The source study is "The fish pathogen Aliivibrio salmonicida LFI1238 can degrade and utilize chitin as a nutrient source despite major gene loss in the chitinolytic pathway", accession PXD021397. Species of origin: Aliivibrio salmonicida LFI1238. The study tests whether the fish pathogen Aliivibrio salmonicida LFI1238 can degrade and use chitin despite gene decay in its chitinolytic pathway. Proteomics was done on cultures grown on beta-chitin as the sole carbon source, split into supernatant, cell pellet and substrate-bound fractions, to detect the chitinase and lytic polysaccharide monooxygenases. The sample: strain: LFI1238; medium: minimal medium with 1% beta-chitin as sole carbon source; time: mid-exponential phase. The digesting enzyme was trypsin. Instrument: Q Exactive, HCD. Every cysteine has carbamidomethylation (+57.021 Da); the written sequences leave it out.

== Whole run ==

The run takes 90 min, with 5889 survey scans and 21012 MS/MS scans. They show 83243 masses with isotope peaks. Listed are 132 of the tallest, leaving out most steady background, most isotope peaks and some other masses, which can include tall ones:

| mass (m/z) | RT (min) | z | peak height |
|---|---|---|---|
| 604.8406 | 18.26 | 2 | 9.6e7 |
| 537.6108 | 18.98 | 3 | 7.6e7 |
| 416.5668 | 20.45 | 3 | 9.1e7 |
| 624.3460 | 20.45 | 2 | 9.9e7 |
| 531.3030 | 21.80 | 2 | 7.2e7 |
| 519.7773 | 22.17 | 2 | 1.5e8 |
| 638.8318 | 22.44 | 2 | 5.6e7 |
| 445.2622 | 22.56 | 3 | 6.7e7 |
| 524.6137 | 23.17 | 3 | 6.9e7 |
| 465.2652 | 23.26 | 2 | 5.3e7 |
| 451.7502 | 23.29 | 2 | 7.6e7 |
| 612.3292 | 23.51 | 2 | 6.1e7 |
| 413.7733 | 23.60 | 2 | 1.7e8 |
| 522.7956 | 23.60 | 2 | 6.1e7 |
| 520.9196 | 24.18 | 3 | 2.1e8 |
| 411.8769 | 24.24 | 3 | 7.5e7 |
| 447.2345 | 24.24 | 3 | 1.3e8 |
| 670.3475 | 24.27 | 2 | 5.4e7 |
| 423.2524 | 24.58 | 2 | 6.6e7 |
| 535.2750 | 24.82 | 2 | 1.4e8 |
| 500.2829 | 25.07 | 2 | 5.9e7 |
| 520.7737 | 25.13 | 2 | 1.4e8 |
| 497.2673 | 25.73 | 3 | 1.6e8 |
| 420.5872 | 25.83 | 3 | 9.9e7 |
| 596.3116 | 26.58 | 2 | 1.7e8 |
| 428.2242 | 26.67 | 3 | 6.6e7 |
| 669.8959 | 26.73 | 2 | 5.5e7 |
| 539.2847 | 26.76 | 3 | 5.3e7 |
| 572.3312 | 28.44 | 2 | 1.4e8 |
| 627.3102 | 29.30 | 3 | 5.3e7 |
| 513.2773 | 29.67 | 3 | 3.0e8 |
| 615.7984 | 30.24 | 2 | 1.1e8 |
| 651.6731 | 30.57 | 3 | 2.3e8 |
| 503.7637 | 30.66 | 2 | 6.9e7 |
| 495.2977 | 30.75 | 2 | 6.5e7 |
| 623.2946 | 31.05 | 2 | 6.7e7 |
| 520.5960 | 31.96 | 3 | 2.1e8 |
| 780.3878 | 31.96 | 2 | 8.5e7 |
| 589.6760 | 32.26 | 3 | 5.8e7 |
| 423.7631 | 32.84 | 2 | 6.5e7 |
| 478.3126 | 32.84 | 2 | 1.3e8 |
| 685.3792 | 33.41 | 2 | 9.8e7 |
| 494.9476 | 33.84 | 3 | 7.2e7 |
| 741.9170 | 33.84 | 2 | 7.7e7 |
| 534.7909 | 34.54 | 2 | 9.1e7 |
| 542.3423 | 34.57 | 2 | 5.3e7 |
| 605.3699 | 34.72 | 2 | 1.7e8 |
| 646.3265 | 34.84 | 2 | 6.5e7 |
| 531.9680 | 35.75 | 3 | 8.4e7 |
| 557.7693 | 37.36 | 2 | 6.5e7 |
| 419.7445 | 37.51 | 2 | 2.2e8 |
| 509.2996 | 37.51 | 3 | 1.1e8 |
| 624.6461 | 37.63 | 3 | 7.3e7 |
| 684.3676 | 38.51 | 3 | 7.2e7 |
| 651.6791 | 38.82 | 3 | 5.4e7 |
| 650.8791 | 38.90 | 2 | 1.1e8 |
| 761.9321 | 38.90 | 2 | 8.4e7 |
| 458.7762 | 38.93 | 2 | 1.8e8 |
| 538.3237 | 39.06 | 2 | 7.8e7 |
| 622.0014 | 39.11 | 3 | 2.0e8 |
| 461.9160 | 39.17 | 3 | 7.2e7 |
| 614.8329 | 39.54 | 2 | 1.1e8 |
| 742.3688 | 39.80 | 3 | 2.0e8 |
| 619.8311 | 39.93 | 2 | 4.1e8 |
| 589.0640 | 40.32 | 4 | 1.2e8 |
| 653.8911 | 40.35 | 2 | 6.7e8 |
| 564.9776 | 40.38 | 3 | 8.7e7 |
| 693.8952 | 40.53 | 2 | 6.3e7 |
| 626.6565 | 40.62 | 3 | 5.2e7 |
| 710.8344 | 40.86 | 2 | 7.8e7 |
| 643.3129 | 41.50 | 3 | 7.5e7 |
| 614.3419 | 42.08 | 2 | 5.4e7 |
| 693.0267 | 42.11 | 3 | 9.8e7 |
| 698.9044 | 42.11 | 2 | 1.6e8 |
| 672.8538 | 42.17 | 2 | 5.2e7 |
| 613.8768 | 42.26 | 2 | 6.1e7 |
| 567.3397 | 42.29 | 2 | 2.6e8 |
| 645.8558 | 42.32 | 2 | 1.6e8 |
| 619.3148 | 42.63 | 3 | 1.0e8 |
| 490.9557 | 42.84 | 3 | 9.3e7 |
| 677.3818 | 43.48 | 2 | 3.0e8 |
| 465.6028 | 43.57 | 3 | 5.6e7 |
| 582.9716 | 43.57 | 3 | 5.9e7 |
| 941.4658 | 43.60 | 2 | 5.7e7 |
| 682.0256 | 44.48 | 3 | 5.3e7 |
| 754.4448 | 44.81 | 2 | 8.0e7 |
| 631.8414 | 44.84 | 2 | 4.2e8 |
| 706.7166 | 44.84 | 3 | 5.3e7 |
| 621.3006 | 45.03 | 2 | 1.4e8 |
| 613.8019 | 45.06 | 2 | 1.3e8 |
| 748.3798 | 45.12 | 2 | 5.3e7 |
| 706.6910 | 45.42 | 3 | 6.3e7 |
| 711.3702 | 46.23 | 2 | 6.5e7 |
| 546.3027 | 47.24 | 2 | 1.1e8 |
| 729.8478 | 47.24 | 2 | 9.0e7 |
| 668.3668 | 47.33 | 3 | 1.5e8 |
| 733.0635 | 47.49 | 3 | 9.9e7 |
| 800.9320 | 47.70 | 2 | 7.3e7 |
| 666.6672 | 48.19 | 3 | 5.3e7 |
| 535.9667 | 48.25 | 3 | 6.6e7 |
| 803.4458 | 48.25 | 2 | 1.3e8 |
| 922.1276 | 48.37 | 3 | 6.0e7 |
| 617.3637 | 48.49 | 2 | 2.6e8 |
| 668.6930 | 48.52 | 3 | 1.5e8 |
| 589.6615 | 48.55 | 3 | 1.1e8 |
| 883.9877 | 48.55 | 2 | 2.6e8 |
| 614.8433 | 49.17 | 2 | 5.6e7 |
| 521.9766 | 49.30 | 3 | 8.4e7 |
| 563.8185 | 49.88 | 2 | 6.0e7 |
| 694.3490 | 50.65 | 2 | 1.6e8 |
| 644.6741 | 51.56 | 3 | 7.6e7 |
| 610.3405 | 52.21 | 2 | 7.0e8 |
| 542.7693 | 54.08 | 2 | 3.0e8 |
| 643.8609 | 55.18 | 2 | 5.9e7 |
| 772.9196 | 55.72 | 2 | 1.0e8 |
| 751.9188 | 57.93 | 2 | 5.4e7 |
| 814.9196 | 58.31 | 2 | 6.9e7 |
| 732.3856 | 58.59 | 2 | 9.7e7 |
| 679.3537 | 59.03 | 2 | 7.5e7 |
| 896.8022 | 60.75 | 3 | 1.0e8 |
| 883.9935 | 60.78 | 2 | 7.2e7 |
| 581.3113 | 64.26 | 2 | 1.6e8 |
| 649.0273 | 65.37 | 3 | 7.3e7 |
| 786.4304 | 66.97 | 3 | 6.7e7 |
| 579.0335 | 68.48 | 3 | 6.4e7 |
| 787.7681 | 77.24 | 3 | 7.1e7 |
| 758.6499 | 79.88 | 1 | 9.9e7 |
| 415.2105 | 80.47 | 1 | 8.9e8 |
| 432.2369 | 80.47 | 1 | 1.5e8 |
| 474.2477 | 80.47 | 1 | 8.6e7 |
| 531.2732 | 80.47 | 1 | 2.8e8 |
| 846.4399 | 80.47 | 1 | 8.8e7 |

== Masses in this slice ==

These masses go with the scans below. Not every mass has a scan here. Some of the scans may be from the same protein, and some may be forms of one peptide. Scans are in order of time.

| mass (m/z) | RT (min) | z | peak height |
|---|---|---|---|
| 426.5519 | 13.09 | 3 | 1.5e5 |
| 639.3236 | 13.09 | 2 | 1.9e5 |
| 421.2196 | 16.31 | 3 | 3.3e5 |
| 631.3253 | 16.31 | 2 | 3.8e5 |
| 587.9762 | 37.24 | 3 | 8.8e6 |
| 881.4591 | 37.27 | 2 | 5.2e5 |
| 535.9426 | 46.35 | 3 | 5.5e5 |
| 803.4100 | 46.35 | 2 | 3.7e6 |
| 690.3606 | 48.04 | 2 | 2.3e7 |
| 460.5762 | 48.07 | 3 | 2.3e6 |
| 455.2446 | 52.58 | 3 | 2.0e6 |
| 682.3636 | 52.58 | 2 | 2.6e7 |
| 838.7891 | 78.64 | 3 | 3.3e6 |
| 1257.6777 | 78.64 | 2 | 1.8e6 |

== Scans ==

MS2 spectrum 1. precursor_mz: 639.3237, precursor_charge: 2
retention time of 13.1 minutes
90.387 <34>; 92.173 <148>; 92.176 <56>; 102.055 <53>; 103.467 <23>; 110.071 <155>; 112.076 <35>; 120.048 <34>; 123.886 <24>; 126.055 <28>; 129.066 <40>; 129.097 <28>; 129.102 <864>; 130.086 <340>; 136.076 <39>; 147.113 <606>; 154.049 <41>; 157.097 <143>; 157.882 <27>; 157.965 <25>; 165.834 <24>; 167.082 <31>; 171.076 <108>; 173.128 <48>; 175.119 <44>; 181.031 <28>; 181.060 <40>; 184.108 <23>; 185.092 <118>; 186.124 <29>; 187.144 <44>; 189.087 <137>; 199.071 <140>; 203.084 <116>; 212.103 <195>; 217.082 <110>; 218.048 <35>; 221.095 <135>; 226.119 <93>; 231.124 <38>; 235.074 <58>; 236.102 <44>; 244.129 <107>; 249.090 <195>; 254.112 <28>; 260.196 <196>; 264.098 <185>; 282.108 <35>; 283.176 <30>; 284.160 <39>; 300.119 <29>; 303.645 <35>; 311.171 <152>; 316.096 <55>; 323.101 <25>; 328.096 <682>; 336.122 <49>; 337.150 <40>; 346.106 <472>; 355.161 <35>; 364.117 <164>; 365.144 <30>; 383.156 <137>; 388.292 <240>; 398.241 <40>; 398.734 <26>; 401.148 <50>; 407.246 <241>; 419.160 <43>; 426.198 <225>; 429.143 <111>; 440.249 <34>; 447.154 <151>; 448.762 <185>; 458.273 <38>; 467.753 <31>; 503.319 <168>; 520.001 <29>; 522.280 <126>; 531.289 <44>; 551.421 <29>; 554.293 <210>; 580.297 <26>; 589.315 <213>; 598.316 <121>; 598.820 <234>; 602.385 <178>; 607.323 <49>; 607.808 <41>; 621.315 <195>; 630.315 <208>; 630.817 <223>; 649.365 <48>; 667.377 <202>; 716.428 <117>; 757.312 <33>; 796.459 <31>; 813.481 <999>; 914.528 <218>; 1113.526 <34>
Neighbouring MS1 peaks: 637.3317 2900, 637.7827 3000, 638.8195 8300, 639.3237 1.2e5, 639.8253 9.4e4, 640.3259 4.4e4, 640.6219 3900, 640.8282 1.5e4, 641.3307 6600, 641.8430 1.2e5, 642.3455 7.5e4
Peak assignments: {"102.06": "a_1", "129.10": "y_1-H2O", "130.09": "y_1-NH3", "147.11": "y_1", "184.11": "PN-CO internal", "189.09": "a_2", "199.07": "b_2-H2O", "212.10": "PN internal", "217.08": "b_2", "221.10": "M[+15.9949]T-CO internal", "235.07": "SM[+15.9949] internal", "244.13": "DK internal", "249.09": "M[+15.9949]T internal", "260.20": "y_2", "300.12": "b_3-CH4SO", "311.17": "PNV internal", "336.12": "a_3", "346.11": "b_3-H2O", "364.12": "b_3", "388.29": "y_3", "398.24": "y_7-H2O++", "398.73": "y_7-NH3++", "407.25": "y_7++", "426.20": "PNVD internal", "447.15": "b_4-H2O", "448.76": "y_8-H2O++", "503.32": "y_4", "522.28": "y_9-H2O++", "531.29": "y_9++", "554.29": "PNVDK internal", "602.39": "y_5", "607.32": "parent-CH4SO++", "630.32": "parent-H2O++", "630.82": "parent-H2O++ isotope", "667.38": "PNVDKI internal", "716.43": "y_6", "757.31": "b_7-H2O", "796.46": "y_7-NH3", "813.48": "y_7", "914.53": "y_8", "1113.53": "b_10-H2O"}
Rank 1: ESM[+15.9949]TPNVDKIK (99%)
Source protein: Bacterial extracellular solute-binding protein (VSAL_II0445, B6ER69)

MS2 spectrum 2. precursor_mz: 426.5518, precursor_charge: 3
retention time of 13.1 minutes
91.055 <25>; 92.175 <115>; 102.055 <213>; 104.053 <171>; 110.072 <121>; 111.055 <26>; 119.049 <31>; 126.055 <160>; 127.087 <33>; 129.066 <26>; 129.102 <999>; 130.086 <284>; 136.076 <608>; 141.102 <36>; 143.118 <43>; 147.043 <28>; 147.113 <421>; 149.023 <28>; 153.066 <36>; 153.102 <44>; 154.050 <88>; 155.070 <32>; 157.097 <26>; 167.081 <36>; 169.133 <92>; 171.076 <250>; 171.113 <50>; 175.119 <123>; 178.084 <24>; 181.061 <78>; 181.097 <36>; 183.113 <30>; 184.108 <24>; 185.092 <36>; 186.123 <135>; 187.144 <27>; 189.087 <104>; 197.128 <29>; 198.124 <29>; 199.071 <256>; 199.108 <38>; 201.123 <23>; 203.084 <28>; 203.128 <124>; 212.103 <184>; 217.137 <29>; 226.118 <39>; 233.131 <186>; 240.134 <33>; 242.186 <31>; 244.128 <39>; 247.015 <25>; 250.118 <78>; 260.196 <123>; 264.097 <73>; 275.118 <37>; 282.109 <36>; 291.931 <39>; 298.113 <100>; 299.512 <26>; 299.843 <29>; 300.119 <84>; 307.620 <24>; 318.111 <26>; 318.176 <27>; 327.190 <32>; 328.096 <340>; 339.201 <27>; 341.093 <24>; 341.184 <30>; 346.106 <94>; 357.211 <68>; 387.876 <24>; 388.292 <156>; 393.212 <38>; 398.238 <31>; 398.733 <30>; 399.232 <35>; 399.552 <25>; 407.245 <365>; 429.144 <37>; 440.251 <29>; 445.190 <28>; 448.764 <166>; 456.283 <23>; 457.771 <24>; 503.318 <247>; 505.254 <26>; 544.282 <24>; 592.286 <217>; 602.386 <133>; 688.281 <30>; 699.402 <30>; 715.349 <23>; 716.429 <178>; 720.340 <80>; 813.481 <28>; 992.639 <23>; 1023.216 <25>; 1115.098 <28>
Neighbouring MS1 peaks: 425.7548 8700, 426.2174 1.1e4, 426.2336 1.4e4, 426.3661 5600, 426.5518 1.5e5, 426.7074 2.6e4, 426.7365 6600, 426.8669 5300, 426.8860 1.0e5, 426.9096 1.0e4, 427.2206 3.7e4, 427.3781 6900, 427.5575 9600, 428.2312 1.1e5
The same neutral mass as scan 1, in a different charge state and at about the same time. Recurring here: that scan's y_1, y_2, y_3, y_4, y_5, y_6, y_7 and y_7++.
Peak assignments: {"102.06": "a_1", "104.05": "imm M", "129.10": "y_1-H2O", "130.09": "y_1-NH3", "147.11": "y_1", "189.09": "a_2", "199.07": "b_2-H2O", "242.19": "y_2-H2O", "260.20": "y_2", "300.12": "b_3-CH4SO", "346.11": "b_3-H2O", "357.21": "DKI internal", "388.29": "y_3", "398.24": "y_7-H2O++", "398.73": "y_7-NH3++", "407.25": "y_7++", "448.76": "y_8-H2O++", "456.28": "VDKI internal", "457.77": "y_8++", "503.32": "y_4", "602.39": "y_5", "699.40": "y_6-NH3", "716.43": "y_6", "813.48": "y_7"}
Rank 1: ESM[+15.9949]TPNVDKIK (99%)
Source protein: Bacterial extracellular solute-binding protein (VSAL_II0445, B6ER69)

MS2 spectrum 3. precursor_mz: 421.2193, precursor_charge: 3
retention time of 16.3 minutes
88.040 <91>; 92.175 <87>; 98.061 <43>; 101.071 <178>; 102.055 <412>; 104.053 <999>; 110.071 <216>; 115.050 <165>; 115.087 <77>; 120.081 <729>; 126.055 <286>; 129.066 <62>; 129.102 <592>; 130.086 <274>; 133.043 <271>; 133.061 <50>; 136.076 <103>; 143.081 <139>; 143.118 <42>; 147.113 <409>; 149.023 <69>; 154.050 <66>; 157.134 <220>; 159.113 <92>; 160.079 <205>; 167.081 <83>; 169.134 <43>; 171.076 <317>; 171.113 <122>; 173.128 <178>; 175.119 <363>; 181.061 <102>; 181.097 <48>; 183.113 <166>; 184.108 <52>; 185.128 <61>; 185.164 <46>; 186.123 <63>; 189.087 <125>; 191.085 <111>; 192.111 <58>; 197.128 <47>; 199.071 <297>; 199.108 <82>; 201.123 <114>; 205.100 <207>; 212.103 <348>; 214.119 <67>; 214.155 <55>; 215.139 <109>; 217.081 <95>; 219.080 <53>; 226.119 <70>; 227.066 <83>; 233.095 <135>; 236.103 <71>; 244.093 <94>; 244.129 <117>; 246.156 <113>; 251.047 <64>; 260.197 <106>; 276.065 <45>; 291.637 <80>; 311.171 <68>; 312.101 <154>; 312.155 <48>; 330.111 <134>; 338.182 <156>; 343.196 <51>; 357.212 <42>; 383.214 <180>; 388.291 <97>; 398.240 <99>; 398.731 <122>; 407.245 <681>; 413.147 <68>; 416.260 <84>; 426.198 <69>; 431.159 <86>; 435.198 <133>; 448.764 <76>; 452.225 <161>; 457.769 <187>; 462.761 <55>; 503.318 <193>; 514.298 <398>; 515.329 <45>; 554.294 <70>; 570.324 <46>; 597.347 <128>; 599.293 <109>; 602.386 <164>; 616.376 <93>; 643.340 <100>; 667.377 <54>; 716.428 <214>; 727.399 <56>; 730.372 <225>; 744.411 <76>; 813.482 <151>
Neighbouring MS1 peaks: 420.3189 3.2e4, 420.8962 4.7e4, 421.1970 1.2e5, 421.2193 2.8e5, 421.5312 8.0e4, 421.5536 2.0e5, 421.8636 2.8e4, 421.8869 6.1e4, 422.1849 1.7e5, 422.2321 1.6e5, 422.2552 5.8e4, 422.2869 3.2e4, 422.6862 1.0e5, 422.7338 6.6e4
Against scan 1, the neutral mass is about 16.00 Da lighter. Shared peaks include that scan's y_1, y_2, y_3, y_4, y_5, y_6, y_7 and y_7++.
Peak assignments: {"88.04": "imm D", "102.06": "a_1", "104.05": "imm M", "129.10": "y_1-H2O", "130.09": "y_1-NH3", "147.11": "y_1", "189.09": "a_2", "199.07": "b_2-H2O", "217.08": "b_2", "260.20": "y_2", "311.17": "PNV internal", "330.11": "b_3-H2O", "343.20": "VDK internal", "357.21": "DKI internal", "388.29": "y_3", "398.24": "y_7-H2O++", "398.73": "y_7-NH3++", "407.25": "y_7++", "426.20": "PNVD internal", "431.16": "b_4-H2O", "448.76": "y_8-H2O++", "457.77": "y_8++", "503.32": "y_4", "554.29": "PNVDK internal", "602.39": "y_5", "667.38": "PNVDKI internal", "716.43": "y_6", "813.48": "y_7"}
Rank 1: ESMTPNVDKIK (99%)
Source protein: Bacterial extracellular solute-binding protein (VSAL_II0445, B6ER69)

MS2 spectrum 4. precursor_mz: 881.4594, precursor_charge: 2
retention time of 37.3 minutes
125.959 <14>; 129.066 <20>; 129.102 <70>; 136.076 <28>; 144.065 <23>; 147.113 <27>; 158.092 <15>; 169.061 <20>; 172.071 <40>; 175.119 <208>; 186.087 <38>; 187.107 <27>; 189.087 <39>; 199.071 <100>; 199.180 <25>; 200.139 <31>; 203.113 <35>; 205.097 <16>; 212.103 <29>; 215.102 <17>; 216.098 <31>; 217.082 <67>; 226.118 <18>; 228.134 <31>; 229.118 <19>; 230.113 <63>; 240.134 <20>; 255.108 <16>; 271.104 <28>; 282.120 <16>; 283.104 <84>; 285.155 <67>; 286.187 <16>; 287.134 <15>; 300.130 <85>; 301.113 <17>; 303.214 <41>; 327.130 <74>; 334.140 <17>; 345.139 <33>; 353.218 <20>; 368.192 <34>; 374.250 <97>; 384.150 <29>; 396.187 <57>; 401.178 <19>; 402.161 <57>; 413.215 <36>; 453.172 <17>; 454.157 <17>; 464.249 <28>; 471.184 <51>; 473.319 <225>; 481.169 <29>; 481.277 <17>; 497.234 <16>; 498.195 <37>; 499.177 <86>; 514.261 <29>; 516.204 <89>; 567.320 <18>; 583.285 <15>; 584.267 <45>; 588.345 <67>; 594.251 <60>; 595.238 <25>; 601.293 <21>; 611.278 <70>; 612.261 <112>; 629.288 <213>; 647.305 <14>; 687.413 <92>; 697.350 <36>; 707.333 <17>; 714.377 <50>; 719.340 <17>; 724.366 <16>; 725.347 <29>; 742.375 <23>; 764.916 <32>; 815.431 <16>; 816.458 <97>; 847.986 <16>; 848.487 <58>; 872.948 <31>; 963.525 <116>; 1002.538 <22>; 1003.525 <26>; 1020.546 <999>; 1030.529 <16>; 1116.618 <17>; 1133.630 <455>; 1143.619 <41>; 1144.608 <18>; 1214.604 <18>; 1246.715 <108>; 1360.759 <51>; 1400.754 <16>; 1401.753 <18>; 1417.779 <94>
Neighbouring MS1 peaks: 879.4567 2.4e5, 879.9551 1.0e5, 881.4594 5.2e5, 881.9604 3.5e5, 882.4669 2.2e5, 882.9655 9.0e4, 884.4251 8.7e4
Peak assignments: {"158.09": "y_1-NH3", "172.07": "GN internal", "175.12": "y_1", "186.09": "QG internal", "187.11": "VD-CO internal", "189.09": "a_2", "199.07": "b_2-H2O", "200.14": "AK internal", "205.10": "GF internal", "212.10": "TQ-H2O internal", "215.10": "VD internal", "217.08": "b_2", "228.13": "NL internal", "229.12": "EV internal", "230.11": "TQ internal", "285.16": "GNL internal", "286.19": "y_2-NH3", "287.13": "TQG internal", "300.13": "QGN internal", "303.21": "y_2", "327.13": "b_3-H2O", "334.14": "GFE internal", "345.14": "b_3", "374.25": "y_3", "384.15": "b_4-H2O", "401.18": "TQGN internal", "402.16": "b_4", "413.22": "QGNL internal", "473.32": "y_4", "498.20": "b_5-H2O", "499.18": "b_5-NH3", "516.20": "b_5", "567.32": "y_10++", "588.35": "y_5", "601.29": "a_6", "611.28": "b_6-H2O", "612.26": "b_6-NH3", "629.29": "b_6", "687.41": "y_6", "714.38": "a_7", "724.37": "b_7-H2O", "725.35": "b_7-NH3", "742.38": "b_7", "764.92": "y_14-NH3++", "815.43": "y_15-NH3++", "816.46": "y_7", "872.95": "parent-NH3++", "963.53": "y_8", "1002.54": "y_9-H2O", "1003.53": "y_9-NH3", "1020.55": "y_9", "1133.63": "y_10", "1246.72": "y_11", "1360.76": "y_12", "1400.75": "y_13-NH3", "1401.75": "y_13-NH3 isotope", "1417.78": "y_13"}
Rank 1: DTQGNLIGFEVDVAKR (99%)
Source protein: Bacterial extracellular solute-binding protein (VSAL_II0445, B6ER69)

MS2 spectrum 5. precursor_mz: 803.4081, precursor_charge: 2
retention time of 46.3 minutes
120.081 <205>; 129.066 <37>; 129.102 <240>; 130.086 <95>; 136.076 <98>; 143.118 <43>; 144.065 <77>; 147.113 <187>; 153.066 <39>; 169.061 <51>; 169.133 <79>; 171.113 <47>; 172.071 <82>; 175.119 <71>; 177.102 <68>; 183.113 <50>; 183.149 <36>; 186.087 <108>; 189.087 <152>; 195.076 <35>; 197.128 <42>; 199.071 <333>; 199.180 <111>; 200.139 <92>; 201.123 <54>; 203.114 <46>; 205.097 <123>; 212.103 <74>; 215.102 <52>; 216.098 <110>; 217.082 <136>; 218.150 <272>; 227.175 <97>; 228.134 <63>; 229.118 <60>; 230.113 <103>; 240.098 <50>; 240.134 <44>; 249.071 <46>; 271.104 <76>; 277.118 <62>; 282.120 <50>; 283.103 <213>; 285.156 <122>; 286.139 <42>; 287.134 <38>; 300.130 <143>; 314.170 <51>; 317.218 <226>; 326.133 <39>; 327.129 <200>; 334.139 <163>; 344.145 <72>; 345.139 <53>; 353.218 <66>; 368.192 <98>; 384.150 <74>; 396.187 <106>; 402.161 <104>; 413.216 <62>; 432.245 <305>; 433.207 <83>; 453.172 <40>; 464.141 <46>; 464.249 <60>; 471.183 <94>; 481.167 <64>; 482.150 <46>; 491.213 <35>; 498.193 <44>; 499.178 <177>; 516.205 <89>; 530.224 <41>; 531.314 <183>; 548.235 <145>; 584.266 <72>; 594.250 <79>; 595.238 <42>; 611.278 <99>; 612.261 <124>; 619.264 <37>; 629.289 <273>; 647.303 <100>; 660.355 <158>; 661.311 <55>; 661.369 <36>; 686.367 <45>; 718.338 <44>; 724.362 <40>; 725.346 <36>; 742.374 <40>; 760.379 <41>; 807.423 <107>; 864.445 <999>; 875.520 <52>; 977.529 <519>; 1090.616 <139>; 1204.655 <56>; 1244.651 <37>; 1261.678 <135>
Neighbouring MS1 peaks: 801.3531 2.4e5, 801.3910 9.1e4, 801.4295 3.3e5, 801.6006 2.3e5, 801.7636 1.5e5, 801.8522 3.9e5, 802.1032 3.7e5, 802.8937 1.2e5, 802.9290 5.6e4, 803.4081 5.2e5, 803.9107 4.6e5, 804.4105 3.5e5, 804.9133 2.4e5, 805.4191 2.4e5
Relative to scan 4, the neutral mass is about 156.10 Da lighter. Shared peaks include that scan's b_2, b_3, b_4, b_5, b_6 and b_7. Shifted by that mass: that scan's y_2 to 147.11 (y_1 here), y_3 to 218.15 (y_2 here), y_4 to 317.22 (y_3 here), y_5 to 432.25 (y_4 here), y_6 to 531.31 (y_5 here).
Peak assignments: {"120.08": "imm F", "129.10": "y_1-H2O", "130.09": "y_1-NH3", "143.12": "IG-CO internal", "147.11": "y_1", "171.11": "IG internal", "172.07": "GN internal", "177.10": "GF-CO internal", "186.09": "QG internal", "189.09": "a_2", "199.07": "b_2-H2O", "199.18": "LI-CO internal", "200.14": "y_2-H2O", "201.12": "y_2-NH3", "205.10": "GF internal", "212.10": "TQ-H2O internal", "215.10": "VD internal", "217.08": "b_2", "218.15": "y_2", "227.18": "LI internal", "228.13": "NL internal", "229.12": "EV internal", "230.11": "TQ internal", "277.12": "FE internal", "285.16": "GNL internal", "286.14": "DVA internal", "287.13": "TQG internal", "300.13": "QGN internal", "314.17": "VDV internal", "317.22": "y_3", "326.13": "EVD-H2O internal", "327.13": "b_3-H2O", "334.14": "GFE internal", "344.15": "EVD internal", "345.14": "b_3", "384.15": "b_4-H2O", "402.16": "b_4", "413.22": "QGNL internal", "432.25": "y_4", "433.21": "GFEV internal", "491.21": "FEVD internal", "498.19": "b_5-H2O", "499.18": "b_5-NH3", "516.21": "b_5", "531.31": "y_5", "611.28": "b_6-H2O", "612.26": "b_6-NH3", "629.29": "b_6", "660.36": "y_6", "686.37": "y_13-H2O++", "724.36": "b_7-H2O", "725.35": "b_7-NH3", "742.37": "b_7", "807.42": "y_7", "864.45": "y_8", "977.53": "y_9", "1090.62": "y_10", "1204.66": "y_11", "1244.65": "y_12-NH3", "1261.68": "y_12"}
Rank 1: DTQGNLIGFEVDVAK (99%)
Source protein: Bacterial extracellular solute-binding protein (VSAL_II0445, B6ER69)

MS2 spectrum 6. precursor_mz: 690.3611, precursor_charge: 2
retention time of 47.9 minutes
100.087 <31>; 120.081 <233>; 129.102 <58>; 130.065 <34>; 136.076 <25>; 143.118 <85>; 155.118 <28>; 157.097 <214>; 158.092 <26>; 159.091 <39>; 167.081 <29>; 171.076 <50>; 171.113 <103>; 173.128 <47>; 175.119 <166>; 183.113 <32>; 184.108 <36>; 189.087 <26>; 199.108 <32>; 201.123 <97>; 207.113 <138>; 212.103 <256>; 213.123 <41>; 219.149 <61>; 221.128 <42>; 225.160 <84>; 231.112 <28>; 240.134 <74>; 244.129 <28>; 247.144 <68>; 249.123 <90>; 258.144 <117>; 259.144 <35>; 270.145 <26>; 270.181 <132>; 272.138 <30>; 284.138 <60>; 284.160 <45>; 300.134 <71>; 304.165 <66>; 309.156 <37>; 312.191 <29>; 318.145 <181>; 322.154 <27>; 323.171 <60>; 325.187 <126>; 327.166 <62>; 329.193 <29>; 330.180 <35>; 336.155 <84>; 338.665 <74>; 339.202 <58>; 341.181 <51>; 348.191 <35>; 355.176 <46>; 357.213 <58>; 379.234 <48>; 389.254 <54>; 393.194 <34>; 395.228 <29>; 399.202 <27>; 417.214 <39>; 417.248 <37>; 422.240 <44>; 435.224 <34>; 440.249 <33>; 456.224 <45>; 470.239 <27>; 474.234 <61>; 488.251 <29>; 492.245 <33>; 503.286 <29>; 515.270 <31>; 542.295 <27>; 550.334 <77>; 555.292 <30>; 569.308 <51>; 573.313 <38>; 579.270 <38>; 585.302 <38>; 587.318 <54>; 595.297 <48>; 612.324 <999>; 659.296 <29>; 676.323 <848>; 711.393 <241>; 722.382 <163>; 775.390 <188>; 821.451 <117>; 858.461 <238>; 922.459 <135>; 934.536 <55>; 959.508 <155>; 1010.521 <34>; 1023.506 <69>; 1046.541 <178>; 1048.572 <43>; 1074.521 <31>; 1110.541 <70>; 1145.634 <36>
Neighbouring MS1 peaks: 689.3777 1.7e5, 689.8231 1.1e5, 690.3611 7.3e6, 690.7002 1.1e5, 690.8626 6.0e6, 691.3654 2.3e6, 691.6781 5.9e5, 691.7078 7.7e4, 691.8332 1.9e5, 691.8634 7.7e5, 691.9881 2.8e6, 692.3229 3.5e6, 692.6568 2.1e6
Peak assignments: {"120.08": "imm F", "129.10": "a_2", "143.12": "GL-CO internal", "157.10": "b_2", "158.09": "y_1-NH3", "159.09": "imm W", "171.08": "ST-H2O internal", "171.11": "GL internal", "173.13": "LS-CO internal", "175.12": "y_1", "183.11": "LS-H2O internal", "189.09": "ST internal", "201.12": "LS internal", "219.15": "FV-CO internal", "221.13": "TF-CO internal", "231.11": "TF-H2O internal", "240.13": "GLS-H2O internal", "247.14": "FV internal", "249.12": "TF internal", "258.14": "GLS internal", "270.18": "b_3", "284.14": "PW internal", "318.15": "STF-H2O internal", "322.15": "y_2", "329.19": "y_3-CH4SO", "330.18": "TFV-H2O internal", "336.16": "STF internal", "339.20": "b_4-H2O", "348.19": "TFV internal", "355.18": "PWA internal", "357.21": "b_4", "393.19": "y_3", "435.22": "STFV internal", "440.25": "b_5-H2O", "515.27": "y_4-CH4SO", "579.27": "y_4", "587.32": "b_6-H2O", "612.32": "y_5-CH4SO", "659.30": "y_5-NH3", "676.32": "y_5", "711.39": "y_6-CH4SO", "775.39": "y_6", "858.46": "y_7-CH4SO", "922.46": "y_7", "959.51": "y_8-CH4SO", "1023.51": "y_8", "1046.54": "y_9-CH4SO", "1110.54": "y_9"}
Rank 1: VGLSTFVPWAM[+15.9949]R (99%)
Source protein: Bacterial extracellular solute-binding protein (VSAL_II0445, B6ER69)

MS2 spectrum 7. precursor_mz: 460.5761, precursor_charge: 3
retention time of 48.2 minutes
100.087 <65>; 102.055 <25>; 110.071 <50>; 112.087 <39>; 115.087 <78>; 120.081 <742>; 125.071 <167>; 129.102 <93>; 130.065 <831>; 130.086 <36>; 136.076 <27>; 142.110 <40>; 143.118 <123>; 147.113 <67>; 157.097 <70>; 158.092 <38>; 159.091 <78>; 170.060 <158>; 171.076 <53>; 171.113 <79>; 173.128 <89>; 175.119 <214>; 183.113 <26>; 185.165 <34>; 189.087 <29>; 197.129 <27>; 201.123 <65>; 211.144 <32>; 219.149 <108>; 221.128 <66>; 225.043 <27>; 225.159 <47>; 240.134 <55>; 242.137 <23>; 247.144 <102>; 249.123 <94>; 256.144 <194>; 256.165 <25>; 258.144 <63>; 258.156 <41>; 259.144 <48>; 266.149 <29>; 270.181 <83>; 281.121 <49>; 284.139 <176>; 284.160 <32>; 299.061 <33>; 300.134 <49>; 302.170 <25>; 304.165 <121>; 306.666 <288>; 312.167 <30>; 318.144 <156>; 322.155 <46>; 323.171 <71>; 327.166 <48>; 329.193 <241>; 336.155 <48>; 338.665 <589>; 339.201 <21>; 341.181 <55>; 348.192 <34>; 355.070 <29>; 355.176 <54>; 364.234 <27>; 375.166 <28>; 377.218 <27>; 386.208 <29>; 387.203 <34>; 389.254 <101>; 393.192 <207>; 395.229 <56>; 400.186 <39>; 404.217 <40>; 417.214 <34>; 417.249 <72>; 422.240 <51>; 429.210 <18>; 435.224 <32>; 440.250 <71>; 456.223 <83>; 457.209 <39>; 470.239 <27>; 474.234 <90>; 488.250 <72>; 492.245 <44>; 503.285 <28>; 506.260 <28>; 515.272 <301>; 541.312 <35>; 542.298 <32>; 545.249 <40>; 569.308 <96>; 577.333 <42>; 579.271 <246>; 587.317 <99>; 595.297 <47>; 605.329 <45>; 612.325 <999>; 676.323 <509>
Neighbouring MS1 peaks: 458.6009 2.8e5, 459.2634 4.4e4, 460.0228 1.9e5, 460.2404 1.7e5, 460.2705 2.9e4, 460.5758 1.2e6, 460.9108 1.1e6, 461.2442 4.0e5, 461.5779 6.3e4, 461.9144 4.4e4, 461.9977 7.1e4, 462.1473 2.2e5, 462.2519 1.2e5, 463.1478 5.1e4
The same neutral mass as scan 6, at another charge and at about the same time. The peaks in common include that scan's b_2, b_3, y_1, y_2, y_3, y_4 and y_5.
Peak assignments: {"112.09": "imm R-NH3", "120.08": "imm F", "129.10": "a_2", "143.12": "GL-CO internal", "157.10": "b_2", "158.09": "y_1-NH3", "159.09": "imm W", "171.08": "ST-H2O internal", "171.11": "GL internal", "173.13": "LS-CO internal", "175.12": "y_1", "183.11": "LS-H2O internal", "189.09": "ST internal", "197.13": "VP internal", "201.12": "LS internal", "219.15": "FV-CO internal", "221.13": "TF-CO internal", "240.13": "GLS-H2O internal", "247.14": "FV internal", "249.12": "TF internal", "256.14": "PW-CO internal", "258.14": "GLS internal", "258.16": "y_2-CH4SO", "270.18": "b_3", "284.14": "PW internal", "284.16": "LST-H2O internal", "302.17": "LST internal", "306.67": "y_5-CH4SO++", "318.14": "STF-H2O internal", "322.16": "y_2", "329.19": "y_3-CH4SO", "336.16": "STF internal", "338.67": "y_5++", "339.20": "b_4-H2O", "348.19": "TFV internal", "355.18": "PWA internal", "393.19": "y_3", "435.22": "STFV internal", "440.25": "b_5-H2O", "515.27": "y_4-CH4SO", "577.33": "a_6", "579.27": "y_4", "587.32": "b_6-H2O", "605.33": "b_6", "612.33": "y_5-CH4SO", "676.32": "y_5"}
Rank 1: VGLSTFVPWAM[+15.9949]R (99%)
Source protein: Bacterial extracellular solute-binding protein (VSAL_II0445, B6ER69)

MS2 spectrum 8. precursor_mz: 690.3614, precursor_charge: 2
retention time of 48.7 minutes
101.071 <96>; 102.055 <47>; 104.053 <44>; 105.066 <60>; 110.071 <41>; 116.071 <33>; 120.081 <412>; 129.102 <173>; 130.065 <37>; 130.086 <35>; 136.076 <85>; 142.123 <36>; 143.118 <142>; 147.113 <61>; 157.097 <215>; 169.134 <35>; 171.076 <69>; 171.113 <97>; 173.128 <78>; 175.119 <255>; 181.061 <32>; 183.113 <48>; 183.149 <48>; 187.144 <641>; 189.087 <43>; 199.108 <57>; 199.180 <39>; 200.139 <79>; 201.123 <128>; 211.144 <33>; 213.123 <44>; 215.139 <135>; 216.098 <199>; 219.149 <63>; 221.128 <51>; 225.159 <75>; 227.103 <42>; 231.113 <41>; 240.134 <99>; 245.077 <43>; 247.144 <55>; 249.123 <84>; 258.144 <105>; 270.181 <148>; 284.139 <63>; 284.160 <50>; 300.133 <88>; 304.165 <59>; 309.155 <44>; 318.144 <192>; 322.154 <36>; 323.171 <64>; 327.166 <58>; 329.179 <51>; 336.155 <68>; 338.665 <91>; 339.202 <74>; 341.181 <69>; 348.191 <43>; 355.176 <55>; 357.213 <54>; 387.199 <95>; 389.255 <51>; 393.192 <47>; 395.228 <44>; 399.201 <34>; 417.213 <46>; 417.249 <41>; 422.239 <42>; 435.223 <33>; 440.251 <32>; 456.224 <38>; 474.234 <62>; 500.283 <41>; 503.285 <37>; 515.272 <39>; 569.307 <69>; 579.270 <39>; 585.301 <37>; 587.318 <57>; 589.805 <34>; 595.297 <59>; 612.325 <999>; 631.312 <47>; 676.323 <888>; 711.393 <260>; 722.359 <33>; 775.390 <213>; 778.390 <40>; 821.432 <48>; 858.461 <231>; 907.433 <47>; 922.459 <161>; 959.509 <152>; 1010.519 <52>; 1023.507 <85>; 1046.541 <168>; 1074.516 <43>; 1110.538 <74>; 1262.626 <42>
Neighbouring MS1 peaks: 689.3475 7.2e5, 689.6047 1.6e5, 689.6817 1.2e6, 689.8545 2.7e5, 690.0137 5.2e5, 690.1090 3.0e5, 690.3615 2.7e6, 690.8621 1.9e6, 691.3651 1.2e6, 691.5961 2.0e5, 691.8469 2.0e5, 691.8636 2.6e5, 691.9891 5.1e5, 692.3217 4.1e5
The same precursor as scan 6. Recurring here: scan 6's y_2, y_3, y_4, y_5, y_6, y_7, y_8 and y_9.
Peak assignments: {"104.05": "imm M", "120.08": "imm F", "129.10": "a_2", "143.12": "GL-CO internal", "157.10": "b_2", "171.08": "ST-H2O internal", "171.11": "GL internal", "173.13": "LS-CO internal", "175.12": "y_1", "183.11": "LS-H2O internal", "189.09": "ST internal", "201.12": "LS internal", "219.15": "FV-CO internal", "221.13": "TF-CO internal", "231.11": "TF-H2O internal", "240.13": "GLS-H2O internal", "247.14": "FV internal", "249.12": "TF internal", "258.14": "GLS internal", "270.18": "b_3", "284.14": "PW internal", "318.14": "STF-H2O internal", "322.15": "y_2", "336.16": "STF internal", "339.20": "b_4-H2O", "348.19": "TFV internal", "355.18": "PWA internal", "357.21": "b_4", "393.19": "y_3", "435.22": "STFV internal", "440.25": "b_5-H2O", "515.27": "y_4-CH4SO", "579.27": "y_4", "587.32": "b_6-H2O", "612.33": "y_5-CH4SO", "676.32": "y_5", "711.39": "y_6-CH4SO", "775.39": "y_6", "858.46": "y_7-CH4SO", "922.46": "y_7", "959.51": "y_8-CH4SO", "1023.51": "y_8", "1046.54": "y_9-CH4SO", "1110.54": "y_9", "1262.63": "y_11-H2O"}
Rank 1: VGLSTFVPWAM[+15.9949]R (99%)
Source protein: Bacterial extracellular solute-binding protein (VSAL_II0445, B6ER69)

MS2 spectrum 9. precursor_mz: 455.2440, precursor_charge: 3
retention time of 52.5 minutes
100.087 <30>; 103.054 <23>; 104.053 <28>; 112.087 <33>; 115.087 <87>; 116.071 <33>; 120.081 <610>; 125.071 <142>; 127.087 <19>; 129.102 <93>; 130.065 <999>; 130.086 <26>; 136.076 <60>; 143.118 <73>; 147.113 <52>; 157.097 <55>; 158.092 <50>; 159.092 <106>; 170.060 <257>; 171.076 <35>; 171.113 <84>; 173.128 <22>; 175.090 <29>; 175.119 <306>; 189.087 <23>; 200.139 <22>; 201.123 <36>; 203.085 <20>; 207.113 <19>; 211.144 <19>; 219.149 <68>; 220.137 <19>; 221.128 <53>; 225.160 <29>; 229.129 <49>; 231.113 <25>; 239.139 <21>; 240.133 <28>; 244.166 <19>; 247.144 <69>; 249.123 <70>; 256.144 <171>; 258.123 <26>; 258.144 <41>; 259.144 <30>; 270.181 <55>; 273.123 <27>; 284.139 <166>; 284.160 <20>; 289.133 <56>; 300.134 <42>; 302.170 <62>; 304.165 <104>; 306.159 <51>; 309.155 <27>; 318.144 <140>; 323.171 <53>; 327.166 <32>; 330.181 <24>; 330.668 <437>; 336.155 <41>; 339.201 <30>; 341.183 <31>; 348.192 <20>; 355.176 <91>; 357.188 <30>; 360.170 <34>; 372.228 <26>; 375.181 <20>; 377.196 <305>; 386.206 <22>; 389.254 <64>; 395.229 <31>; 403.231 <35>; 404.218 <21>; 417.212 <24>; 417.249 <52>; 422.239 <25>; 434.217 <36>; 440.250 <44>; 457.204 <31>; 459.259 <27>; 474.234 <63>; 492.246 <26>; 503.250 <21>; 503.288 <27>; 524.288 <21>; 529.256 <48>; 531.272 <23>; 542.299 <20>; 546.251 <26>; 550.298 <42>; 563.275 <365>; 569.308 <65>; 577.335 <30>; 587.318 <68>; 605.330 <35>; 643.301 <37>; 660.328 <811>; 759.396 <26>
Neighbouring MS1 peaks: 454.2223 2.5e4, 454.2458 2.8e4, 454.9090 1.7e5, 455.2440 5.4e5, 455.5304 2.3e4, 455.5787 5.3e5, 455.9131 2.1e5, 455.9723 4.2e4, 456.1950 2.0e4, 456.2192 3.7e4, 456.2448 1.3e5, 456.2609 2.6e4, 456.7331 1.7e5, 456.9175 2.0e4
Compared with scan 7, the neutral mass is about 16.00 Da lighter. The peaks in common include scan 7's b_2, b_3, b_6 and y_1. Shifted by that mass, divided by the ion's charge: that scan's y_2 to 306.16, y_3 to 377.20, y_4 to 563.28, y_5 to 660.33, y_5++ to 330.67.
Peak assignments: {"104.05": "imm M", "112.09": "imm R-NH3", "120.08": "imm F", "129.10": "a_2", "143.12": "GL-CO internal", "157.10": "b_2", "158.09": "y_1-NH3", "159.09": "imm W", "171.08": "ST-H2O internal", "171.11": "GL internal", "173.13": "LS-CO internal", "175.09": "AM-CO internal", "175.12": "y_1", "189.09": "ST internal", "201.12": "LS internal", "203.09": "AM internal", "219.15": "FV-CO internal", "221.13": "TF-CO internal", "231.11": "TF-H2O internal", "240.13": "GLS-H2O internal", "247.14": "FV internal", "249.12": "TF internal", "256.14": "PW-CO internal", "258.12": "WA internal", "258.14": "GLS internal", "270.18": "b_3", "284.14": "PW internal", "284.16": "LST-H2O internal", "289.13": "y_2-NH3", "302.17": "LST internal", "306.16": "y_2", "318.14": "STF-H2O internal", "330.18": "TFV-H2O internal", "330.67": "y_5++", "336.16": "STF internal", "339.20": "b_4-H2O", "348.19": "TFV internal", "355.18": "PWA internal", "360.17": "y_3-NH3", "377.20": "y_3", "440.25": "b_5-H2O", "546.25": "y_4-NH3", "563.28": "y_4", "577.34": "a_6", "587.32": "b_6-H2O", "605.33": "b_6", "643.30": "y_5-NH3", "660.33": "y_5", "759.40": "y_6"}
Rank 1: VGLSTFVPWAMR (99%)
Source protein: Bacterial extracellular solute-binding protein (VSAL_II0445, B6ER69)

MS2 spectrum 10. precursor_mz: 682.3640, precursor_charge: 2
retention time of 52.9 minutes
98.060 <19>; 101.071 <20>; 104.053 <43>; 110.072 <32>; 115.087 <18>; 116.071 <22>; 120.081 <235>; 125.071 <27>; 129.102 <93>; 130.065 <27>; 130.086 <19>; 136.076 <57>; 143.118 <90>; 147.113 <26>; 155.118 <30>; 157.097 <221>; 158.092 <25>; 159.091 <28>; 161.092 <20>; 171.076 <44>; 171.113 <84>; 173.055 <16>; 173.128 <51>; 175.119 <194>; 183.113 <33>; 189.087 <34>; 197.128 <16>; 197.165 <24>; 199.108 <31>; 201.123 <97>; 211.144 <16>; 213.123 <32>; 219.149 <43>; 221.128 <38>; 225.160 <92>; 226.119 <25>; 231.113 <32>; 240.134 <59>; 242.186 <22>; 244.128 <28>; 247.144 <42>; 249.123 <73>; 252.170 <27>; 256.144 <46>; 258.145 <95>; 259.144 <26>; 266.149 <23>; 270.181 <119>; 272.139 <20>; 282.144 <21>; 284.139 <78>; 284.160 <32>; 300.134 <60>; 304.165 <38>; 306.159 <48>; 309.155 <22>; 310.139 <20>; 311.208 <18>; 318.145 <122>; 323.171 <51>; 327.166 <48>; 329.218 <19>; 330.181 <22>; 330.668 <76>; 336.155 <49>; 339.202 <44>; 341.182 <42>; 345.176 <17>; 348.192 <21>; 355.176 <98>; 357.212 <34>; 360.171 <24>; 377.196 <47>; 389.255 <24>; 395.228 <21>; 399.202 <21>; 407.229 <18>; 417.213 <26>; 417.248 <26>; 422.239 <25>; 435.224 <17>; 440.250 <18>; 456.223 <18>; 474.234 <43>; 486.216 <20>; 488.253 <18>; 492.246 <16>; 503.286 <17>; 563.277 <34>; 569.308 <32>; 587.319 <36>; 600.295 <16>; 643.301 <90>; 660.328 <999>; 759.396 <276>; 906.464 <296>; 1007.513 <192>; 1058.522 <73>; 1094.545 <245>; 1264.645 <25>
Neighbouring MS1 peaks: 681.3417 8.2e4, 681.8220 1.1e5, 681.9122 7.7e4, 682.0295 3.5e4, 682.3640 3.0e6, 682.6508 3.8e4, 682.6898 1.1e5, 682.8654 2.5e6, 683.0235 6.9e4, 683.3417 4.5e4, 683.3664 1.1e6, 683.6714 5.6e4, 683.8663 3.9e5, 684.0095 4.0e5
Same neutral mass as scan 9, in a different charge state and at about the same time. The peaks in common include scan 9's b_2, b_3, y_1, y_2, y_3, y_4, y_5 and y_6.
Peak assignments: {"104.05": "imm M", "120.08": "imm F", "129.10": "a_2", "143.12": "GL-CO internal", "157.10": "b_2", "158.09": "y_1-NH3", "159.09": "imm W", "161.09": "ST-CO internal", "171.08": "ST-H2O internal", "171.11": "GL internal", "173.13": "LS-CO internal", "175.12": "y_1", "183.11": "LS-H2O internal", "189.09": "ST internal", "197.13": "VP internal", "201.12": "LS internal", "219.15": "FV-CO internal", "221.13": "TF-CO internal", "231.11": "TF-H2O internal", "240.13": "GLS-H2O internal", "242.19": "a_3", "247.14": "FV internal", "249.12": "TF internal", "252.17": "b_3-H2O", "256.14": "PW-CO internal", "258.15": "GLS internal", "270.18": "b_3", "284.14": "PW internal", "306.16": "y_2", "318.15": "STF-H2O internal", "329.22": "a_4", "330.18": "TFV-H2O internal", "336.16": "STF internal", "339.20": "b_4-H2O", "348.19": "TFV internal", "355.18": "PWA internal", "357.21": "b_4", "360.17": "y_3-NH3", "377.20": "y_3", "435.22": "STFV internal", "440.25": "b_5-H2O", "486.22": "PWAM internal", "563.28": "y_4", "587.32": "b_6-H2O", "643.30": "y_5-NH3", "660.33": "y_5", "759.40": "y_6", "906.46": "y_7", "1007.51": "y_8", "1094.55": "y_9", "1264.65": "y_11"}
Rank 1: VGLSTFVPWAMR (99%)
Source protein: Bacterial extracellular solute-binding protein (VSAL_II0445, B6ER69)

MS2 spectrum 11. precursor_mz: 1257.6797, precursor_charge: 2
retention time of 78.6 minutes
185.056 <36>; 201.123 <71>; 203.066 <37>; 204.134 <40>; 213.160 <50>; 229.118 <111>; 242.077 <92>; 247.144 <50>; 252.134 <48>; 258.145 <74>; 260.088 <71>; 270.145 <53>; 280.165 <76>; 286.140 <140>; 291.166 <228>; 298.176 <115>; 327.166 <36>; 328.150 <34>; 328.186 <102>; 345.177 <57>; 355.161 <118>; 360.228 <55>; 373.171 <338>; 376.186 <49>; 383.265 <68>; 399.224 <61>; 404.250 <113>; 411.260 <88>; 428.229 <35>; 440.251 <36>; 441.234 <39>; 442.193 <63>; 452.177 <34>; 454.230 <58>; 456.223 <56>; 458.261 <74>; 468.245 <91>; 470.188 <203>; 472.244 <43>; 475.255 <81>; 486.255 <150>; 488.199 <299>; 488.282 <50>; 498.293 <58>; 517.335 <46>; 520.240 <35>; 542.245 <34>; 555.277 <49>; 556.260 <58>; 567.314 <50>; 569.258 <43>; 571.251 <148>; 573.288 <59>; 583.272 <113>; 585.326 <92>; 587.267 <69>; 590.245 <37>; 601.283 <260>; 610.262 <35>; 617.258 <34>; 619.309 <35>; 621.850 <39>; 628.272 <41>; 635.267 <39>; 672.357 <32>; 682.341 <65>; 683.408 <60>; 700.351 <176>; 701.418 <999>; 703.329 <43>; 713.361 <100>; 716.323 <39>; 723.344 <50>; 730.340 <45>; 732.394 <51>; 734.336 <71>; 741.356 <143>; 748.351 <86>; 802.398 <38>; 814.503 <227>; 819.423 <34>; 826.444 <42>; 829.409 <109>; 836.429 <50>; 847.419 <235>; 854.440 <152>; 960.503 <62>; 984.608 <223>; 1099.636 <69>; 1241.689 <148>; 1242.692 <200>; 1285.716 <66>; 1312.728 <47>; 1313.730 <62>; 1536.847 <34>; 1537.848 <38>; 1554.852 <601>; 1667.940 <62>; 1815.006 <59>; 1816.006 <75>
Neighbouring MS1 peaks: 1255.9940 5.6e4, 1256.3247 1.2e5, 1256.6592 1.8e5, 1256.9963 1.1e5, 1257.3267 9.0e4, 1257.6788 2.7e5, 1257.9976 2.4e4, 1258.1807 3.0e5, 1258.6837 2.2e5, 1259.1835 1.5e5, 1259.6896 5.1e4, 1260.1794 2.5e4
Peak assignments: {"185.06": "b_2-H2O", "201.12": "SL internal", "203.07": "b_2", "204.13": "y_2", "213.16": "IV internal", "229.12": "LD internal", "242.08": "b_3-H2O", "247.14": "VF internal", "252.13": "PTA-H2O internal", "258.15": "SGL internal", "260.09": "b_3", "270.15": "PTA internal", "280.17": "IPS-H2O internal", "286.14": "GLD internal", "291.17": "y_3", "298.18": "IPS internal", "328.19": "DIV internal", "345.18": "a_4", "355.16": "b_4-H2O", "360.23": "IVF internal", "373.17": "b_4", "399.22": "GLDI internal", "404.25": "y_4", "411.26": "IIPS internal", "456.22": "PTAW internal", "470.19": "b_5-H2O", "475.26": "DIVF internal", "488.20": "b_5", "498.29": "PSLIS internal", "517.34": "y_5", "571.25": "PTAWD internal", "573.29": "a_6", "583.27": "b_6-H2O", "601.28": "b_6", "628.27": "PTAWDG internal", "672.36": "a_7", "682.34": "b_7-H2O", "683.41": "y_7-H2O", "700.35": "b_7", "701.42": "y_7", "814.50": "y_8", "819.42": "a_8", "829.41": "b_8-H2O", "847.42": "b_8", "960.50": "b_9", "984.61": "y_10", "1099.64": "y_11", "1285.72": "y_12", "1536.85": "y_15-H2O", "1537.85": "y_15-H2O isotope", "1554.85": "y_15", "1667.94": "y_16", "1815.01": "y_17", "1816.01": "y_17 isotope"}
Rank 1: DSGLDIVFIPTAWDGIIPSLISGK (99%)
Source protein: Bacterial extracellular solute-binding protein (VSAL_II0445, B6ER69)

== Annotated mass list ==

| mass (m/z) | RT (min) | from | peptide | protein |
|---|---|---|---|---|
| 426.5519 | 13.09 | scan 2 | ESM[+15.9949]TPNVDKIK | Bacterial extracellular solute-binding protein (B6ER69) |
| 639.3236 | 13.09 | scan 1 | ESM[+15.9949]TPNVDKIK | Bacterial extracellular solute-binding protein (B6ER69) |
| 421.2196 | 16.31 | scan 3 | ESMTPNVDKIK | Bacterial extracellular solute-binding protein (B6ER69) |
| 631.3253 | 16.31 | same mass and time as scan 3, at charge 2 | ESMTPNVDKIK | Bacterial extracellular solute-binding protein (B6ER69) |
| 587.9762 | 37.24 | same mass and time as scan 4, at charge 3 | DTQGNLIGFEVDVAKR | Bacterial extracellular solute-binding protein (B6ER69) |
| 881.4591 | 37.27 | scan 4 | DTQGNLIGFEVDVAKR | Bacterial extracellular solute-binding protein (B6ER69) |
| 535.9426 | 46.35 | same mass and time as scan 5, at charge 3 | DTQGNLIGFEVDVAK | Bacterial extracellular solute-binding protein (B6ER69) |
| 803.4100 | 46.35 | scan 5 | DTQGNLIGFEVDVAK | Bacterial extracellular solute-binding protein (B6ER69) |
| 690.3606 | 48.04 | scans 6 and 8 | VGLSTFVPWAM[+15.9949]R | Bacterial extracellular solute-binding protein (B6ER69) |
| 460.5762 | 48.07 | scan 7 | VGLSTFVPWAM[+15.9949]R | Bacterial extracellular solute-binding protein (B6ER69) |
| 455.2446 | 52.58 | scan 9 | VGLSTFVPWAMR | Bacterial extracellular solute-binding protein (B6ER69) |
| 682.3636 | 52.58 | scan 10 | VGLSTFVPWAMR | Bacterial extracellular solute-binding protein (B6ER69) |
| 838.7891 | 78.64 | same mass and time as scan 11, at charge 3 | DSGLDIVFIPTAWDGIIPSLISGK | Bacterial extracellular solute-binding protein (B6ER69) |
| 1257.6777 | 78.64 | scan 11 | DSGLDIVFIPTAWDGIIPSLISGK | Bacterial extracellular solute-binding protein (B6ER69) |

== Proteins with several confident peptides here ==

- Scans 1, 2, 3, 4, 5, 6, 7, 8, 9, 10 and 11: 5 peptides of Bacterial extracellular solute-binding protein (VSAL_II0445, B6ER69). These scans cover residues 22-32, 39-66 and 70-93 of its 266 residues.